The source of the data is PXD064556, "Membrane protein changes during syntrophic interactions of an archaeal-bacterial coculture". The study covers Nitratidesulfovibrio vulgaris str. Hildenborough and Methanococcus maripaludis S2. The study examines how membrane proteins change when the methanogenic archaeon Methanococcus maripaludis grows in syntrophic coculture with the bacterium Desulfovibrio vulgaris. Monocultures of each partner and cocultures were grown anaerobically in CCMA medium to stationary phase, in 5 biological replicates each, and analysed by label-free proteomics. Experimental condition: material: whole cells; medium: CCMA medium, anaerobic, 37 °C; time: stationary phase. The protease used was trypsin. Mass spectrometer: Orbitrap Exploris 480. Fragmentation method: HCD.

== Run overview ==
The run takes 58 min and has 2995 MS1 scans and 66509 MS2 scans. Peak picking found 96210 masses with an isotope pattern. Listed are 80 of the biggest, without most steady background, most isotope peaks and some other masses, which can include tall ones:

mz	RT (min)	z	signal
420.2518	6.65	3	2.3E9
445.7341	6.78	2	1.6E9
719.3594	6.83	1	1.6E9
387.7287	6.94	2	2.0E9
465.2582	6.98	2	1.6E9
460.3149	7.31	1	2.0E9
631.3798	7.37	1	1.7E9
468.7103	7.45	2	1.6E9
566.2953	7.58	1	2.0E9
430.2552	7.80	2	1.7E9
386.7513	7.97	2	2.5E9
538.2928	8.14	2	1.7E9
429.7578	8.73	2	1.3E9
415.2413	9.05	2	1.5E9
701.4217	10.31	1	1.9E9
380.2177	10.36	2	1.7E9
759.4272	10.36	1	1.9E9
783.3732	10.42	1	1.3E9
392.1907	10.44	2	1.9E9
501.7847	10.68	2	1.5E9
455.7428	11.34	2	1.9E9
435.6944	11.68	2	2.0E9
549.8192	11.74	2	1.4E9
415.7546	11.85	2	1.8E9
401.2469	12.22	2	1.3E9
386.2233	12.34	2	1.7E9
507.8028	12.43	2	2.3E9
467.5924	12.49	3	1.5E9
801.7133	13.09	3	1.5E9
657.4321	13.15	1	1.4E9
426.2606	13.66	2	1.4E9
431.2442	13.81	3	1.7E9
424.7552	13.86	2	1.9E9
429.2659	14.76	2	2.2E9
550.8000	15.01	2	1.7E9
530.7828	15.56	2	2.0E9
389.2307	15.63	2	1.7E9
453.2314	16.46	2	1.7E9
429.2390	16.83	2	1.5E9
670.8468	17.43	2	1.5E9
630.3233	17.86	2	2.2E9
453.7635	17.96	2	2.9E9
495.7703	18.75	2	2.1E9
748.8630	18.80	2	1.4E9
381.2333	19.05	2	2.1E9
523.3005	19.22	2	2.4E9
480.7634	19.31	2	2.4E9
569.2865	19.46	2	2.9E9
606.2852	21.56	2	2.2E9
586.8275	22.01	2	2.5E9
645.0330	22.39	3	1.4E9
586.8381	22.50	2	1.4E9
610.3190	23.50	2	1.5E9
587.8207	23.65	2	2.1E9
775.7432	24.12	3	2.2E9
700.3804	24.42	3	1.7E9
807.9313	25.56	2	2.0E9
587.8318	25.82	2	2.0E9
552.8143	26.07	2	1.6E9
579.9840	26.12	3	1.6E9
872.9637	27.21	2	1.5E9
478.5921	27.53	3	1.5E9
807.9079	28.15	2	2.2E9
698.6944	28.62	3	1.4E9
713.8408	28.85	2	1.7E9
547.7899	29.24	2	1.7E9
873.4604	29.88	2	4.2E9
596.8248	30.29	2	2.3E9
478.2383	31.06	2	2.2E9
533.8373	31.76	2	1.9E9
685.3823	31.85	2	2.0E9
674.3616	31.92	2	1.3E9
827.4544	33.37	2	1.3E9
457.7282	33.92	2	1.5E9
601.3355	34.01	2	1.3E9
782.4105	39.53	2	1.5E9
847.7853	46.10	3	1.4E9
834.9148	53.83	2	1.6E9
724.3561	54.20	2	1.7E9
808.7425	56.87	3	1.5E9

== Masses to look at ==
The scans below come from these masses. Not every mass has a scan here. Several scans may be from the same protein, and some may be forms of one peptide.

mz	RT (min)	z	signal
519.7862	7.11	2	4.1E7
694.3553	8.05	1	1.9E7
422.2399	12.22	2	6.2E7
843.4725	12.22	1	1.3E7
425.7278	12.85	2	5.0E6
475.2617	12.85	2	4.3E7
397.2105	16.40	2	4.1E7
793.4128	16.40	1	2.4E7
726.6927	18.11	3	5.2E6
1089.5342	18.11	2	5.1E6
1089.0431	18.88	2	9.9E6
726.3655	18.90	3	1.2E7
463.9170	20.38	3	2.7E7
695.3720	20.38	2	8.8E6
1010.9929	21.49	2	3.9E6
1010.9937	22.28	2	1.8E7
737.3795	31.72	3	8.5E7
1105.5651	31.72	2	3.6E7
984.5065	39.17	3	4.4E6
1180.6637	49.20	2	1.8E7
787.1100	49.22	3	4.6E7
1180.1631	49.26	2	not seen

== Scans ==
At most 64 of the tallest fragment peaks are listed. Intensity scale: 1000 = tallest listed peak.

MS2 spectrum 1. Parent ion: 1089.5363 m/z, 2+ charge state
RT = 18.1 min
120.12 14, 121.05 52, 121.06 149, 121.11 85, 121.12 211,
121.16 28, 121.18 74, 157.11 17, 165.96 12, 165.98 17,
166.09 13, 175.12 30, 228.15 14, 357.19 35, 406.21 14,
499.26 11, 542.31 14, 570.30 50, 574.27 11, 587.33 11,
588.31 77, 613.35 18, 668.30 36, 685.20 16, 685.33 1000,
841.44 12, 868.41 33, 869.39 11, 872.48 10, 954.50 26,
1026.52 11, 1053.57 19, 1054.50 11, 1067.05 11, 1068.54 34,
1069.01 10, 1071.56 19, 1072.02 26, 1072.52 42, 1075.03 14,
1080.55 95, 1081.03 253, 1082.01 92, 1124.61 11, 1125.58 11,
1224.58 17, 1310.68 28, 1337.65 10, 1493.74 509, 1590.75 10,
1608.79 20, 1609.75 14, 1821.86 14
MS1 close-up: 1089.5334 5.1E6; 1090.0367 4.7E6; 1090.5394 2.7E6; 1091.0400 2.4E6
Peak assignments:
175.12  y1
406.21  y4
868.41  y8
1224.58  y12
1337.65  y13
1493.74  y15
1608.79  y16
1821.86  y19
228.15  b2
357.19  b3
499.26  b5
570.30  b6
685.33  b7
954.50  b10
1053.57  b11
1124.61  b12
1310.68  b14
157.11  y1-18
574.27  y6-17
1590.75  y16-18
668.30  b7-17
542.31  a6
1081.03  prec-17^2+
Shortlist:
* RAEAAAN(deam)GVIVAGENYGQGSSR: very high

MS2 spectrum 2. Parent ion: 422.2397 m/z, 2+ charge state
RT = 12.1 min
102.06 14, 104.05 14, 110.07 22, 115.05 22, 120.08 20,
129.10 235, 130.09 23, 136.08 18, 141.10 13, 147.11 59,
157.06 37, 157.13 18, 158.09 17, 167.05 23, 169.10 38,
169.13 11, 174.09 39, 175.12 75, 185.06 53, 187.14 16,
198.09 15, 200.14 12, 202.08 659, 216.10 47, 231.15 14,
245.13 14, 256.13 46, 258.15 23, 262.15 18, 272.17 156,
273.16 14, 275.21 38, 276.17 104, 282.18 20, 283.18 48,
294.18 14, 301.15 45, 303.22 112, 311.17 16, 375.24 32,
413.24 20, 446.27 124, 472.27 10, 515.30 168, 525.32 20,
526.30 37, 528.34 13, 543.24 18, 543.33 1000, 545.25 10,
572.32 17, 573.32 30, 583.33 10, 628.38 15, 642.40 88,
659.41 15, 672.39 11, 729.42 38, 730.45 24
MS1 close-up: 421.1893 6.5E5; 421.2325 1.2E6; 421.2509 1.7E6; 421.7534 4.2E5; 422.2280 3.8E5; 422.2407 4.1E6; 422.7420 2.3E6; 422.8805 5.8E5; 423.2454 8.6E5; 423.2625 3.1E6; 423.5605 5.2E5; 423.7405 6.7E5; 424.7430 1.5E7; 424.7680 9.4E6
Peak assignments:
175.12  y1
262.15  y2
375.24  y3
446.27  y4
543.33  y5
272.17  y5^2+
642.40  y6
202.08  b2
301.15  b3
158.09  y1-17
245.13  y2-17
525.32  y5-18
526.30  y5-17
185.06  b2-17
174.09  a2
273.16  a3
413.24  prec-18^2+
141.10  int(PA-28)
169.10  int(PA)
282.18  int(PAI)
311.17  int(NVP)
Shortlist:
* SNVPAISR: very high

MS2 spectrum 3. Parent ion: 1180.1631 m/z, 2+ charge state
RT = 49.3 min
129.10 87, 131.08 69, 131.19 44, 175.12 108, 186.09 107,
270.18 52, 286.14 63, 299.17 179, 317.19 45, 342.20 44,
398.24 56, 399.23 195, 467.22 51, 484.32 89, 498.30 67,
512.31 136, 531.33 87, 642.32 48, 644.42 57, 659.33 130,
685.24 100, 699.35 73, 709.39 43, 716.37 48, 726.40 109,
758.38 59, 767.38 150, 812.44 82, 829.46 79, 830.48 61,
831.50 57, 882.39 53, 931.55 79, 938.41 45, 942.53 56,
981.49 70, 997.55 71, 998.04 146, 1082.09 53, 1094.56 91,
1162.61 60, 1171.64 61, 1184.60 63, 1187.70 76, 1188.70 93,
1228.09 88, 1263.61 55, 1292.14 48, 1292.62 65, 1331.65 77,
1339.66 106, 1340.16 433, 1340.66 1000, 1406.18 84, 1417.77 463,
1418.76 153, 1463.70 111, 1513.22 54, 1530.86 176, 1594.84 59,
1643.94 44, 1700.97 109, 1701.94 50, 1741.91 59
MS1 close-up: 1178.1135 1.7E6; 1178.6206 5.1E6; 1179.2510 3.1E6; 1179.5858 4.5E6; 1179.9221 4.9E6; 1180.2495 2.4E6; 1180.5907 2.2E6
Peak assignments:
175.12  y1
767.38  y6
882.39  y7
1094.56  y9
1417.77  y12
709.39  y12^2+
1530.86  y13
1643.94  y14
1700.97  y15
186.09  b2
299.17  b3
398.24  b4
716.37  b7
829.46  b8
942.53  b9
642.32  b6-17
699.35  b7-17
812.44  b8-17
1171.64  prec-17^2+
Shortlist:
* ANLVNFGILPLILVDKGDYER: very high

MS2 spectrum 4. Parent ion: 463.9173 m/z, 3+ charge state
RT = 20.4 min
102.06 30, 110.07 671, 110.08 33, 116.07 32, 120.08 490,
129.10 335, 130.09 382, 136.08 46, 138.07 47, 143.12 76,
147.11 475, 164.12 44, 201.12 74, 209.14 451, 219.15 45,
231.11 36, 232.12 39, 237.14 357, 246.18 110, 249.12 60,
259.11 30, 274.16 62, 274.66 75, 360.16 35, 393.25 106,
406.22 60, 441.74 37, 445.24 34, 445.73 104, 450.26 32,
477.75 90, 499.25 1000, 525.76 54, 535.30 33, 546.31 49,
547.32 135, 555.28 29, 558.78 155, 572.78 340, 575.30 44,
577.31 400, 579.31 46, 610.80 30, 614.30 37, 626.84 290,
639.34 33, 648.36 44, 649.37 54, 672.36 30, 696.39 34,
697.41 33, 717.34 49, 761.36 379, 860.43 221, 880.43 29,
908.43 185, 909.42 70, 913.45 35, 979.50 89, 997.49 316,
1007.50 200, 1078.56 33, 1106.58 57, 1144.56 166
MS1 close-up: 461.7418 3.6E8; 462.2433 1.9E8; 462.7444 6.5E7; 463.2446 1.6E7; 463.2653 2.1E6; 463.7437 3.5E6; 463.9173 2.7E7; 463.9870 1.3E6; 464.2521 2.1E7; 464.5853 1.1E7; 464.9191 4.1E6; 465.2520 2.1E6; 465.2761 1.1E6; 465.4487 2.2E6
Peak assignments:
147.11  y1
246.18  y2
393.25  y3
579.31  y5
577.31  y10^2+
626.84  y11^2+
237.14  b2
406.22  b7^2+
441.74  b8^2+
997.49  b9
499.25  b9^2+
1144.56  b10
572.78  b10^2+
129.10  y1-18
130.09  y1-17
209.14  a2
110.07  immonium H
120.08  immonium F
Shortlist:
* HVFGRVDADFVK: very high

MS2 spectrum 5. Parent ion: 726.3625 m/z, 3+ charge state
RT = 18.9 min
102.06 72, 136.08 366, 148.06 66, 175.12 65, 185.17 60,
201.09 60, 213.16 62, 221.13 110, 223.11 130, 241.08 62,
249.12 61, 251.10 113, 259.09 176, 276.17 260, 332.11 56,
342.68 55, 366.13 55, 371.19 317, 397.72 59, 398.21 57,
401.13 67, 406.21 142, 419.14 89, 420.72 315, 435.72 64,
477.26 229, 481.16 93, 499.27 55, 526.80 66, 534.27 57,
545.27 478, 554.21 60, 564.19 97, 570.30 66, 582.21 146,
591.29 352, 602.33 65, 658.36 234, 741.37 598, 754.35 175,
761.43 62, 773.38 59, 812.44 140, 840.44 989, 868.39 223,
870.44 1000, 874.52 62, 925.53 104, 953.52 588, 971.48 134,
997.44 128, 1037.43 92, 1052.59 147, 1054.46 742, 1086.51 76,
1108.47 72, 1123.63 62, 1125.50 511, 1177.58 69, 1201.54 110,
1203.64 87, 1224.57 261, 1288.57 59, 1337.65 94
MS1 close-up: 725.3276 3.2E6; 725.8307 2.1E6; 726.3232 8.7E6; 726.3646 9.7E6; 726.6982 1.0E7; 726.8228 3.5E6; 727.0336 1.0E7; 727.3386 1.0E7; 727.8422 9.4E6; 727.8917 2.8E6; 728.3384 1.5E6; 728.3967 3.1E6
Against scan 1, this peptide measures about 0.99 Da lighter. The peaks in common include that scan's b5, b6, y1, y4, y8, y12 and y13. Shifted by that mass: scan 1's b10 to 953.52, b11 to 1052.59, b12 to 1123.63.
Peak assignments:
175.12  y1
406.21  y4
534.27  y5
591.29  y6
754.35  y7
868.39  y8
997.44  y9
1054.46  y10
1125.50  y11
1224.57  y12
1337.65  y13
499.27  b5
570.30  b6
342.68  b7^2+
741.37  b8
371.19  b8^2+
840.44  b9
420.72  b9^2+
953.52  b10
477.26  b10^2+
1052.59  b11
526.80  b11^2+
1123.63  b12
1037.43  y10-17
1108.47  y11-17
812.44  a9
925.53  a10
185.17  int(VI-28)
201.09  int(AE)
213.16  int(VI)
102.06  immonium E
136.08  immonium Y
Shortlist:
* RAEAAANGVIVAGENYGQGSSR: very high
Likely co-fragmented peptide: YSDDTPDLPGDTR/2 at m/z 726.32, with b2 251.10, y2 276.17, b3 366.13, b4 481.16, y5 545.27, b5 582.21, y6 658.36, y7 773.38, y8 870.44, y9 971.48, y10 1086.51, y11 1201.54, y12 1288.57

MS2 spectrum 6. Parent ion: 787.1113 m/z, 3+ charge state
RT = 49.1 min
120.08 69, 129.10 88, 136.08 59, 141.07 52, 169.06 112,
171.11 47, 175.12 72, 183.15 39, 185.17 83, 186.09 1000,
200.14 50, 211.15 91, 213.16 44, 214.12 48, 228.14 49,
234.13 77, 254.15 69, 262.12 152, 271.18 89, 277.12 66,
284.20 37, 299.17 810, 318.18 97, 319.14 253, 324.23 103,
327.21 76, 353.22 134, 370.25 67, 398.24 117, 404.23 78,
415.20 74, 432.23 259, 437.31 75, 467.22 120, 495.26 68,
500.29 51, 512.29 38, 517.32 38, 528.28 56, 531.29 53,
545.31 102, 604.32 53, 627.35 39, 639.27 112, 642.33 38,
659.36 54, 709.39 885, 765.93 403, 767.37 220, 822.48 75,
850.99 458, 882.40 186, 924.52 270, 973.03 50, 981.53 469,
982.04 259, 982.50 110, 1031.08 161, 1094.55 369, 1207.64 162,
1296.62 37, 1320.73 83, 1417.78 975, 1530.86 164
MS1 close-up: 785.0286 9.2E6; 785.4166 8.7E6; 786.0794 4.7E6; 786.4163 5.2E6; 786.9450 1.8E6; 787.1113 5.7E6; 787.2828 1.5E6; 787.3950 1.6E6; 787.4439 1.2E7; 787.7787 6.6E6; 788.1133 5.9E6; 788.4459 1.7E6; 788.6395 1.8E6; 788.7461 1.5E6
Same neutral mass as scan 3, at another charge and at about the same time. Recurring here: scan 3's b4, y1, y6, y7, y9, y12, y12^2+ and y13.
Peak assignments:
175.12  y1
639.27  y5
767.37  y6
882.40  y7
1094.55  y9
1207.64  y10
604.32  y10^2+
1320.73  y11
1417.78  y12
709.39  y12^2+
1530.86  y13
765.93  y13^2+
822.48  y14^2+
850.99  y15^2+
924.52  y16^2+
1031.08  y18^2+
186.09  b2
299.17  b3
398.24  b4
512.29  b5
659.36  b6
973.03  y17-17^2+
169.06  b2-17
495.26  b5-17
642.33  b6-17
271.18  a3
370.25  a4
171.11  int(GI)
183.15  int(LP-28)
185.17  int(LV-28)
200.14  int(NL-28)
211.15  int(LP)
213.16  int(LV)
214.12  int(VN)
228.14  int(NL)
234.13  int(NF-28)
262.12  int(NF)
284.20  int(GIL)
318.18  int(FGI)
319.14  int(NFG)
324.23  int(ILP)
327.21  int(NLV)
432.23  int(NFGI)
437.31  int(ILPL)
120.08  immonium F
136.08  immonium Y
Shortlist:
* ANLVNFGILPLILVDKGDYER: very high

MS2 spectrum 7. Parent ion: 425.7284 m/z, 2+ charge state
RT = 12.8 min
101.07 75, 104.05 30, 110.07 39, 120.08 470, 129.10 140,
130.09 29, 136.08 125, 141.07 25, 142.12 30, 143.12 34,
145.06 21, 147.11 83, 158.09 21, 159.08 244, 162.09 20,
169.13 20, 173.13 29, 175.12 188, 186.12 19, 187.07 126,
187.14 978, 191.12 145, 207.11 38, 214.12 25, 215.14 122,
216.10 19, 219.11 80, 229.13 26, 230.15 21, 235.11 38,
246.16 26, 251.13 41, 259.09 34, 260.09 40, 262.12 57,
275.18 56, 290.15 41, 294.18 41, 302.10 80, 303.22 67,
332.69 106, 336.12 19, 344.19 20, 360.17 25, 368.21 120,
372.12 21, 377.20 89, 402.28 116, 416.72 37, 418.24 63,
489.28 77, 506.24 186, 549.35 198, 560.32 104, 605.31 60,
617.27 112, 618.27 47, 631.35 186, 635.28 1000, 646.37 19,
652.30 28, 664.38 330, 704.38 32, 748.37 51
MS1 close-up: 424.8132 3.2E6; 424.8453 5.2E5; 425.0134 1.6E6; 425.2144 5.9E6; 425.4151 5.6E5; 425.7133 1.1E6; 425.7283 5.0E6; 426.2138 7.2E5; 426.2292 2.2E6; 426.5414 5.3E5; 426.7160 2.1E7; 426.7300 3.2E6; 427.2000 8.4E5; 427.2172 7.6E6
Peak assignments:
175.12  y1
303.22  y2
402.28  y3
549.35  y4
275.18  y4^2+
664.38  y5
332.69  y5^2+
368.21  y6^2+
187.07  b2
302.10  b3
158.09  y1-17
646.37  y5-18
159.08  a2
416.72  prec-18^2+
120.08  immonium F
Shortlist:
* DADFVKR: very high

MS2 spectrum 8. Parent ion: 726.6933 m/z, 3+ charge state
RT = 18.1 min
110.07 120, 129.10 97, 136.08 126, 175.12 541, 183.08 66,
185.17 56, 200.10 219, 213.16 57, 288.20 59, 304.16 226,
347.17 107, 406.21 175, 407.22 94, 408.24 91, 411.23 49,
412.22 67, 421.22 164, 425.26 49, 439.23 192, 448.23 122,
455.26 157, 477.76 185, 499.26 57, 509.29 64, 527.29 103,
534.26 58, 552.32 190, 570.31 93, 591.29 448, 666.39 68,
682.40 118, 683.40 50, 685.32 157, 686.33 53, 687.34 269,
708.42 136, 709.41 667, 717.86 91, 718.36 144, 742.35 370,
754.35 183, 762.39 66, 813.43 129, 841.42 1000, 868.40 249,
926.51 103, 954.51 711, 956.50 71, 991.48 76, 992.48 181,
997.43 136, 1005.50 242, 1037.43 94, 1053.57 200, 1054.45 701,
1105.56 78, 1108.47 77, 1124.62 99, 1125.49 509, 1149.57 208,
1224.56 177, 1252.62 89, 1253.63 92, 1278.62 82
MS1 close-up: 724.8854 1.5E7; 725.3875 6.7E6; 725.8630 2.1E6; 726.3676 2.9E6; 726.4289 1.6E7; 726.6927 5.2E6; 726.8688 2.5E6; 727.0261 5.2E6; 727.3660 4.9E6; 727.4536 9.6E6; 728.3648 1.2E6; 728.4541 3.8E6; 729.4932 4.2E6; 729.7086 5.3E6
The same neutral mass as scan 1, at another charge and at about the same time. Shared peaks include scan 1's b6, b10, b11, b12, y1, y4, y8 and y12.
Peak assignments:
175.12  y1
406.21  y4
591.29  y6
754.35  y7
868.40  y8
997.43  y9
1054.45  y10
1125.49  y11
1224.56  y12
499.26  b5
570.31  b6
742.35  b8
841.42  b9
421.22  b9^2+
954.51  b10
477.76  b10^2+
1053.57  b11
527.29  b11^2+
1124.62  b12
1037.43  y10-17
1108.47  y11-17
813.43  a9
926.51  a10
185.17  int(VI-28)
213.16  int(VI)
136.08  immonium Y
Shortlist:
* RAEAAAN(deam)GVIVAGENYGQGSSR: very high

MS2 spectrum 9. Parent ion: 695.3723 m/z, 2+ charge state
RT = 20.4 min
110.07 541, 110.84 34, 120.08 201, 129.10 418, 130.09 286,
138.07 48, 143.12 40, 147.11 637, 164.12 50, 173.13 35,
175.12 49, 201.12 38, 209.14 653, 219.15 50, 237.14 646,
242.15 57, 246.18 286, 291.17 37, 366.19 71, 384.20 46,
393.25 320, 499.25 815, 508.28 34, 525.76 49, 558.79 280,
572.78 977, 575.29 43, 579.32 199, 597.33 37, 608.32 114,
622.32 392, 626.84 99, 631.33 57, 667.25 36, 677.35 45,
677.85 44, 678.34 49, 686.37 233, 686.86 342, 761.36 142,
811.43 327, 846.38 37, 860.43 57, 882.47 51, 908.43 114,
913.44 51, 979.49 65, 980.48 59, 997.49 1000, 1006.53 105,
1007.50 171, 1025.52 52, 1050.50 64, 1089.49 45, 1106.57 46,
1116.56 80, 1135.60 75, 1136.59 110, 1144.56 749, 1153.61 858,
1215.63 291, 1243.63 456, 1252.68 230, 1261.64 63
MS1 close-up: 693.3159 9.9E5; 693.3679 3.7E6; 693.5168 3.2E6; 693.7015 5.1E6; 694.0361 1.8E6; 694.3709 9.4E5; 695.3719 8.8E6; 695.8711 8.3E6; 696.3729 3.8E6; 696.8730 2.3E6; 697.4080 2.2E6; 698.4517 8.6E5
The same neutral mass as scan 4, at another charge and at about the same time. Shared peaks include that scan's b9^2+, b10, b10^2+, y1, y2, y3, y5 and y11^2+.
Peak assignments:
147.11  y1
246.18  y2
393.25  y3
508.28  y4
579.32  y5
1006.53  y9
1153.61  y10
1252.68  y11
626.84  y11^2+
237.14  b2
384.20  b3
597.33  b5
811.43  b7
882.47  b8
997.49  b9
499.25  b9^2+
1144.56  b10
572.78  b10^2+
1243.63  b11
622.32  b11^2+
129.10  y1-18
130.09  y1-17
1135.60  y10-18
1136.59  y10-17
366.19  b3-18
209.14  a2
1215.63  a11
686.37  prec-18^2+
686.86  prec-17^2+
110.07  immonium H
120.08  immonium F
Shortlist:
* HVFGRVDADFVK: very high
Likely co-fragmented peptide: AVAVHYDFVNQK/2 at m/z 695.86, with b3 242.15, y7 913.44, y8 1050.50, b10 1116.56

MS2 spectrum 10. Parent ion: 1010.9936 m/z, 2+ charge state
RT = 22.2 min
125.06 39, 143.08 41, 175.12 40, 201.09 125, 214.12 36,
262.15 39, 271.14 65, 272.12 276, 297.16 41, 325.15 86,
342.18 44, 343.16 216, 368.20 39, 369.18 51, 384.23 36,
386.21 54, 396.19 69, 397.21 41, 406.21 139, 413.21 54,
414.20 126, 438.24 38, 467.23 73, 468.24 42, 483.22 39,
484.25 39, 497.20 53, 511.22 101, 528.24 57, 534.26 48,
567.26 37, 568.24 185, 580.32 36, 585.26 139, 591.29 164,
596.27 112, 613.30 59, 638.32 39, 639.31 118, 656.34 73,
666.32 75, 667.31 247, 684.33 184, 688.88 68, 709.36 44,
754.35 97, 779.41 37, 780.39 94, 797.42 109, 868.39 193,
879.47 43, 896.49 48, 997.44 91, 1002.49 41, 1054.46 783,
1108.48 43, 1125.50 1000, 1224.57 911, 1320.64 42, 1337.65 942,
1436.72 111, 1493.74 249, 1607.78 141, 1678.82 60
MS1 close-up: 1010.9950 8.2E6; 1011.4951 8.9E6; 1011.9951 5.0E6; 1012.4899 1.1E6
Compared with scan 5, the neutral mass is about 156.09 Da lighter. Shared peaks include scan 5's y6, y7, y8, y9, y10, y11, y12 and y13. Shifted by that mass: that scan's b8 to 585.26 (b7 here), b9 to 684.33 (b8 here), b10 to 797.42 (b9 here), b11 to 896.49 (b10 here).
Peak assignments:
175.12  y1
262.15  y2
406.21  y4
534.26  y5
591.29  y6
754.35  y7
868.39  y8
997.44  y9
1054.46  y10
1125.50  y11
1224.57  y12
1337.65  y13
1436.72  y14
1493.74  y15
1607.78  y16
1678.82  y17
201.09  b2
272.12  b3
343.16  b4
414.20  b5
528.24  b6
585.26  b7
684.33  b8
797.42  b9
896.49  b10
1108.48  y11-17
325.15  b4-18
396.19  b5-18
511.22  b6-17
567.26  b7-18
568.24  b7-17
666.32  b8-18
667.31  b8-17
779.41  b9-18
780.39  b9-17
656.34  a8
1002.49  prec-17^2+
143.08  int(AA)
214.12  int(AAA)
271.14  int(NGV)
342.18  int(ANGV)
384.23  int(NGVI)
Shortlist:
* AEAAANGVIVAGENYGQGSSR: very high

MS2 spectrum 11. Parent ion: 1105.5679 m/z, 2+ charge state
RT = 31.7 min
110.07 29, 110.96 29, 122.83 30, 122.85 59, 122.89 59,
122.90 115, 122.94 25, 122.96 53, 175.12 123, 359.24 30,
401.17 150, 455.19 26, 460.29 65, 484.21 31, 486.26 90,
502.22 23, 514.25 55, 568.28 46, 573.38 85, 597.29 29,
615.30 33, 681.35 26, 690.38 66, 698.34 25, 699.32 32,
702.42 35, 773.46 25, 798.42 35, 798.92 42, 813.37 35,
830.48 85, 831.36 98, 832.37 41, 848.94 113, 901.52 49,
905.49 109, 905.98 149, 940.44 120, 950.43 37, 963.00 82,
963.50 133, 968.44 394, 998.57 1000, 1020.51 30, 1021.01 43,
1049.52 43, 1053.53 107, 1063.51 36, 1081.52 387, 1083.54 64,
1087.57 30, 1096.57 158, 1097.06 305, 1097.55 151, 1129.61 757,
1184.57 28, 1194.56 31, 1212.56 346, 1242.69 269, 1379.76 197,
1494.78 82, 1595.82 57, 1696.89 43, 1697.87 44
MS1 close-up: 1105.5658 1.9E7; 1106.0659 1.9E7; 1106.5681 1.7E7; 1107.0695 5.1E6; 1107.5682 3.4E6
Peak assignments:
175.12  y1
359.24  y3
460.29  y4
573.38  y5
702.42  y6
773.46  y7
830.48  y8
901.52  y9
998.57  y10
1129.61  y11
1242.69  y12
1379.76  y13
690.38  y13^2+
1494.78  y14
1595.82  y15
798.42  y15^2+
1696.89  y16
848.94  y16^2+
905.49  y17^2+
963.00  y18^2+
1020.51  y19^2+
401.17  b4
514.25  b5
615.30  b6
968.44  b9
1081.52  b10
1212.56  b11
597.29  b6-18
698.34  b7-18
813.37  b8-18
950.43  b9-18
1063.51  b10-18
1194.56  b11-18
486.26  a5
940.44  a9
1053.53  a10
1184.57  a11
1097.06  prec-17^2+
455.19  int(TTDH)
110.07  immonium H
905.98  y17^2+ isotope
963.50  y18^2+ isotope
1021.01  y19^2+ isotope
Shortlist:
* LGDDITTDHIMPAGAEITALR: very high

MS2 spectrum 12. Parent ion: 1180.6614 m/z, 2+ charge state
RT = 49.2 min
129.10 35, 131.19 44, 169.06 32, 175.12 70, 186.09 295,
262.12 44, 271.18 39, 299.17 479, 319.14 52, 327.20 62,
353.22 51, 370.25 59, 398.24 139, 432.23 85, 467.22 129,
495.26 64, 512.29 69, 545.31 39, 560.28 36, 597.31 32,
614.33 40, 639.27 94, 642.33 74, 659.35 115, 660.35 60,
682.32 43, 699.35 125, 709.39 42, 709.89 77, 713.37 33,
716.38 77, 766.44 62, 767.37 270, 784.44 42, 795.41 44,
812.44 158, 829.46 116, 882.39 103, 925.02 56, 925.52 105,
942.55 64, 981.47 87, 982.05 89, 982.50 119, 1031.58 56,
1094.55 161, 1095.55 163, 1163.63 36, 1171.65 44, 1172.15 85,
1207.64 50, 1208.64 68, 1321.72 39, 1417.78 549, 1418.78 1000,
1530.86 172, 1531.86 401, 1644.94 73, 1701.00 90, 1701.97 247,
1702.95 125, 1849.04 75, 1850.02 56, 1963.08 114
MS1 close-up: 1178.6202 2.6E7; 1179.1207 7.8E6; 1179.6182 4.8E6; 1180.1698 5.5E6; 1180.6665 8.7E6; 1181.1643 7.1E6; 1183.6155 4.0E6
Peak assignments:
175.12  y1
467.22  y3
639.27  y5
767.37  y6
882.39  y7
981.47  y8
1094.55  y9
1207.64  y10
1417.78  y12
709.39  y12^2+
1530.86  y13
186.09  b2
299.17  b3
398.24  b4
512.29  b5
659.35  b6
716.38  b7
829.46  b8
942.55  b9
169.06  b2-17
495.26  b5-17
642.33  b6-17
699.35  b7-17
812.44  b8-17
925.52  b9-17
271.18  a3
370.25  a4
1171.65  prec-17^2+
262.12  int(NF)
319.14  int(NFG)
327.20  int(NLV)
432.23  int(NFGI)
709.89  y12^2+ isotope
1095.55  y9 isotope
1172.15  prec-17^2+ isotope
1208.64  y10 isotope
1418.78  y12 isotope
1531.86  y13 isotope
Shortlist:
* ANLVNFGILPLILVDKGDYER at M+1: very high

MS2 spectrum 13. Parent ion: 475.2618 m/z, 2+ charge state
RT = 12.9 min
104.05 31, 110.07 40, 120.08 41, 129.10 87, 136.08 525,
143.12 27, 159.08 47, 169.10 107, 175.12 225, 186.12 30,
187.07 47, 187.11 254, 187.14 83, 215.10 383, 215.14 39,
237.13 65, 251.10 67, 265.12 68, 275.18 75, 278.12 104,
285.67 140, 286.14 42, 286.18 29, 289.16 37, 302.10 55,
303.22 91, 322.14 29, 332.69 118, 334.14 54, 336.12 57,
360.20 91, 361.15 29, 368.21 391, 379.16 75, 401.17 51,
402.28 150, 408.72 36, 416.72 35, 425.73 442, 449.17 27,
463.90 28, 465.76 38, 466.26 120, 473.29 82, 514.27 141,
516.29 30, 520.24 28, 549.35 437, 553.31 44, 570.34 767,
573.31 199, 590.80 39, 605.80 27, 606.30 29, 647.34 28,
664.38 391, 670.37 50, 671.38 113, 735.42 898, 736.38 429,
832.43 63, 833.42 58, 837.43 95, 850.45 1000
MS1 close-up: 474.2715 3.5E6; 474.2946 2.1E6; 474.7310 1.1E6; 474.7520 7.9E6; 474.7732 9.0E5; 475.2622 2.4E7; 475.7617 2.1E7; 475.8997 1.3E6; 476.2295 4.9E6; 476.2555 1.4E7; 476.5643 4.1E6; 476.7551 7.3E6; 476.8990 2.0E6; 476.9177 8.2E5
Against scan 7, this peptide measures about 99.07 Da heavier. The two peak together, so the shorter may have broken off the longer in the ion source. The peaks in common include scan 7's y1, y2, y3, y4, y4^2+, y5, y5^2+ and y6^2+. Shifted by that mass: scan 7's b2 to 286.14 (b3 here), b3 to 401.17 (b4 here).
Peak assignments:
175.12  y1
303.22  y2
402.28  y3
549.35  y4
275.18  y4^2+
664.38  y5
332.69  y5^2+
735.42  y6
368.21  y6^2+
850.45  y7
425.73  y7^2+
215.10  b2
286.14  b3
401.17  b4
832.43  y7-18
833.42  y7-17
416.72  y7-18^2+
187.11  a2
466.26  prec-18^2+
159.08  int(DA-28)
187.07  int(DA)
302.10  int(DAD)
334.14  int(ADF)
449.17  int(DADF)
120.08  immonium F
Shortlist:
* VDADFVKR: very high

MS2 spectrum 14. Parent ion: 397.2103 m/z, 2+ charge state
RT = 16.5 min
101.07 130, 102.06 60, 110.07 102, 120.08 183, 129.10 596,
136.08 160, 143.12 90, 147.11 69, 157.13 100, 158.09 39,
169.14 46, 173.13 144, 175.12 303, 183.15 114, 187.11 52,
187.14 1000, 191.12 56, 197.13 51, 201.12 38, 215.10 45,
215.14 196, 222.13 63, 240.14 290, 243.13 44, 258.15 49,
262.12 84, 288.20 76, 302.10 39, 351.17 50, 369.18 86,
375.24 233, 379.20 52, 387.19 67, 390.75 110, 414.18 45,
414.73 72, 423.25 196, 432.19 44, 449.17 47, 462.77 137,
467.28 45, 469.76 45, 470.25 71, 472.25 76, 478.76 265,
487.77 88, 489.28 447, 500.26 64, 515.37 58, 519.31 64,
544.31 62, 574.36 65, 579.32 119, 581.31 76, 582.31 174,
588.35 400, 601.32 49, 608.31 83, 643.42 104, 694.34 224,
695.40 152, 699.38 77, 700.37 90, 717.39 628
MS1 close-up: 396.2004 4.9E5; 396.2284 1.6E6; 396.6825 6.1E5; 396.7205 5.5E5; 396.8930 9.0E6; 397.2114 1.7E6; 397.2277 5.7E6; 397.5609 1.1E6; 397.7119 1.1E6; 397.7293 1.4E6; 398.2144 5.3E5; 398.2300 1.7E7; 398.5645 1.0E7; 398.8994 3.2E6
Relative to scan 13, the neutral mass is about 156.10 Da lighter. Recurring here: scan 13's b2. Shifted by that mass: scan 13's y2 to 147.11 (y1 here), y6 to 579.32 (y5 here), y7 to 694.34 (y6 here).
Peak assignments:
147.11  y1
579.32  y5
694.34  y6
215.10  b2
129.10  y1-18
187.11  a2
258.15  a3
120.08  immonium F
Shortlist:
* VDADFVK: high
Likely co-fragmented peptide: TLEKEVNSLR/3 at m/z 396.89, with y1 175.12, b2 215.14, y2 288.20, y3 375.24, y4 489.28, y5 588.35, b5 601.32, y6 717.39

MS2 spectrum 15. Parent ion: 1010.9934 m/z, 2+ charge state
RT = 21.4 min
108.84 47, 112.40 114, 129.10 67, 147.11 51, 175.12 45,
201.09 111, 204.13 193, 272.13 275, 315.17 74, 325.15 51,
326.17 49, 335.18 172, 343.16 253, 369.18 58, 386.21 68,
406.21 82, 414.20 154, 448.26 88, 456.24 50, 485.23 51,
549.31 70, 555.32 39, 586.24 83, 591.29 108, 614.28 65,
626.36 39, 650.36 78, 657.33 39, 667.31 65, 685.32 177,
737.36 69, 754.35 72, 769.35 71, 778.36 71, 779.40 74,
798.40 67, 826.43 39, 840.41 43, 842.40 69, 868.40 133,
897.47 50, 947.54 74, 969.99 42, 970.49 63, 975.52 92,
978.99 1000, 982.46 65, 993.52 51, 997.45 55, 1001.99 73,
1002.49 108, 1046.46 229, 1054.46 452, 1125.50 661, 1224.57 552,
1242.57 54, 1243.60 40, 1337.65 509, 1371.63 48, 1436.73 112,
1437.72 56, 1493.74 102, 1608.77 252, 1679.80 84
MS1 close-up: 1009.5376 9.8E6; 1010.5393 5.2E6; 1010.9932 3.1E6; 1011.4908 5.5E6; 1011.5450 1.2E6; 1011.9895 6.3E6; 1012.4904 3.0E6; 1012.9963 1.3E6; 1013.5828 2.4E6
Same precursor as scan 10. Shared peaks include that scan's y7, y8, y9, y10, y11, y12, y13 and y15.
Peak assignments:
175.12  y1
406.21  y4
591.29  y6
754.35  y7
868.40  y8
997.45  y9
1054.46  y10
1125.50  y11
1224.57  y12
1337.65  y13
1493.74  y15
201.09  b2
272.13  b3
343.16  b4
414.20  b5
325.15  b4-18
667.31  b8-17
315.17  a4
1001.99  prec-18^2+
1002.49  prec-17^2+
Shortlist:
* AEAAANGVIVAGENYGQGSSR: very high

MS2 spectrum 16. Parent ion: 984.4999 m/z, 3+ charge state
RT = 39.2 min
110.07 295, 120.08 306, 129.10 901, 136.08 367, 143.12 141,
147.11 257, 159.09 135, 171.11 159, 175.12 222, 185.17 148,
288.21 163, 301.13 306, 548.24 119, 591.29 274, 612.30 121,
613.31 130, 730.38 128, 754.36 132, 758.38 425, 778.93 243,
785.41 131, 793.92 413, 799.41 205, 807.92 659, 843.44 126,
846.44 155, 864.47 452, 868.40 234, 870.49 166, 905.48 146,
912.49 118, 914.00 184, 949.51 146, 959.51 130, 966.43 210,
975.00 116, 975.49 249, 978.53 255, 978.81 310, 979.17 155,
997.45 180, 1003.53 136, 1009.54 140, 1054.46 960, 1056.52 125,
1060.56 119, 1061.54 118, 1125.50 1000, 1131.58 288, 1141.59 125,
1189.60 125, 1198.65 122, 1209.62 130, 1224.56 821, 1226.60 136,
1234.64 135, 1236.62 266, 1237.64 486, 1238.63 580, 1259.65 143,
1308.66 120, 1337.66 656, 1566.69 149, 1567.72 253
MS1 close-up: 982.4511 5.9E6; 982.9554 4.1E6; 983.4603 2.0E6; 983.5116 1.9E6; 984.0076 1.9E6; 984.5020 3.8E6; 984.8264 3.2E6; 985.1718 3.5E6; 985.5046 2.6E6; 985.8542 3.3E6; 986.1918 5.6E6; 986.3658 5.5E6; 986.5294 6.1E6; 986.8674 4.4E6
Against scan 5, this peptide measures about 774.41 Da heavier. Shared peaks include scan 5's y6, y7, y8, y9, y10, y11, y12 and y13. Moved by the same mass, divided by the ion's charge: scan 5's b8^2+ to 758.38 (b15^2+ here), b9^2+ to 807.92 (b16^2+ here), b10^2+ to 864.47 (b17^2+ here), b11^2+ to 914.00 (b18^2+ here).
Peak assignments:
175.12  y1
591.29  y6
754.36  y7
868.40  y8
997.45  y9
1054.46  y10
1125.50  y11
1224.56  y12
1337.66  y13
975.49  y20^2+
548.24  b5
1131.58  b10
758.38  b15^2+
807.92  b16^2+
864.47  b17^2+
914.00  b18^2+
949.51  b19^2+
1209.62  b24^2+
799.41  b16-17^2+
905.48  b18-17^2+
978.81  prec-17^3+
143.12  int(VA-28)
171.11  int(VA)
120.08  immonium F
136.08  immonium Y
Shortlist:
* VDADFVKRAEAAANGVIVAGENYGQGSSR: high

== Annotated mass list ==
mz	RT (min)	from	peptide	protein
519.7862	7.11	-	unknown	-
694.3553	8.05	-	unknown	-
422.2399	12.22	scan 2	SNVPAISR	Aconitate hydratase A (Q72D65)
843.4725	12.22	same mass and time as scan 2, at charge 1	SNVPAISR	Aconitate hydratase A (Q72D65)
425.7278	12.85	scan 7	DADFVKR	Aconitate hydratase A (Q72D65)
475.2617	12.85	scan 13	VDADFVKR	Aconitate hydratase A (Q72D65)
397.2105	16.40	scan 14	VDADFVK	Aconitate hydratase A (Q72D65)
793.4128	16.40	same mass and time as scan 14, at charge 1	VDADFVK	Aconitate hydratase A (Q72D65)
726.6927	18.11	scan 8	RAEAAAN(deam)GVIVAGENYGQGSSR	Aconitate hydratase A (Q72D65)
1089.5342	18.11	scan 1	RAEAAAN(deam)GVIVAGENYGQGSSR	Aconitate hydratase A (Q72D65)
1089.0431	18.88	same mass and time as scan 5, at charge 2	RAEAAANGVIVAGENYGQGSSR	Aconitate hydratase A (Q72D65)
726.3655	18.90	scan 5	RAEAAANGVIVAGENYGQGSSR	Aconitate hydratase A (Q72D65)
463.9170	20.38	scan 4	HVFGRVDADFVK	Aconitate hydratase A (Q72D65)
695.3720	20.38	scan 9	HVFGRVDADFVK	Aconitate hydratase A (Q72D65)
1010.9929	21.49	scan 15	AEAAANGVIVAGENYGQGSSR	Aconitate hydratase A (Q72D65)
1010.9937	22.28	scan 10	AEAAANGVIVAGENYGQGSSR	Aconitate hydratase A (Q72D65)
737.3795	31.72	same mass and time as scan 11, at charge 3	LGDDITTDHIMPAGAEITALR	Aconitate hydratase A (Q72D65)
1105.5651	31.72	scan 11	LGDDITTDHIMPAGAEITALR	Aconitate hydratase A (Q72D65)
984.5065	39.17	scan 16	VDADFVKRAEAAANGVIVAGENYGQGSSR	Aconitate hydratase A (Q72D65)
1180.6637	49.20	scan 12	ANLVNFGILPLILVDKGDYER at M+1	Aconitate hydratase A (Q72D65)
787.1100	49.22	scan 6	ANLVNFGILPLILVDKGDYER	Aconitate hydratase A (Q72D65)
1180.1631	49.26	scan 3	ANLVNFGILPLILVDKGDYER	Aconitate hydratase A (Q72D65)

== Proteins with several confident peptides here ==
- Scans 1, 2, 3, 4, 5, 6, 7, 8, 9, 10, 11, 12, 13, 14, 15 and 16: 10 peptides of Aconitate hydratase A (DVU_1064, Q72D65, Nitratidesulfovibrio vulgaris). These scans cover residues 474-536 and 562-582 of its 642 residues.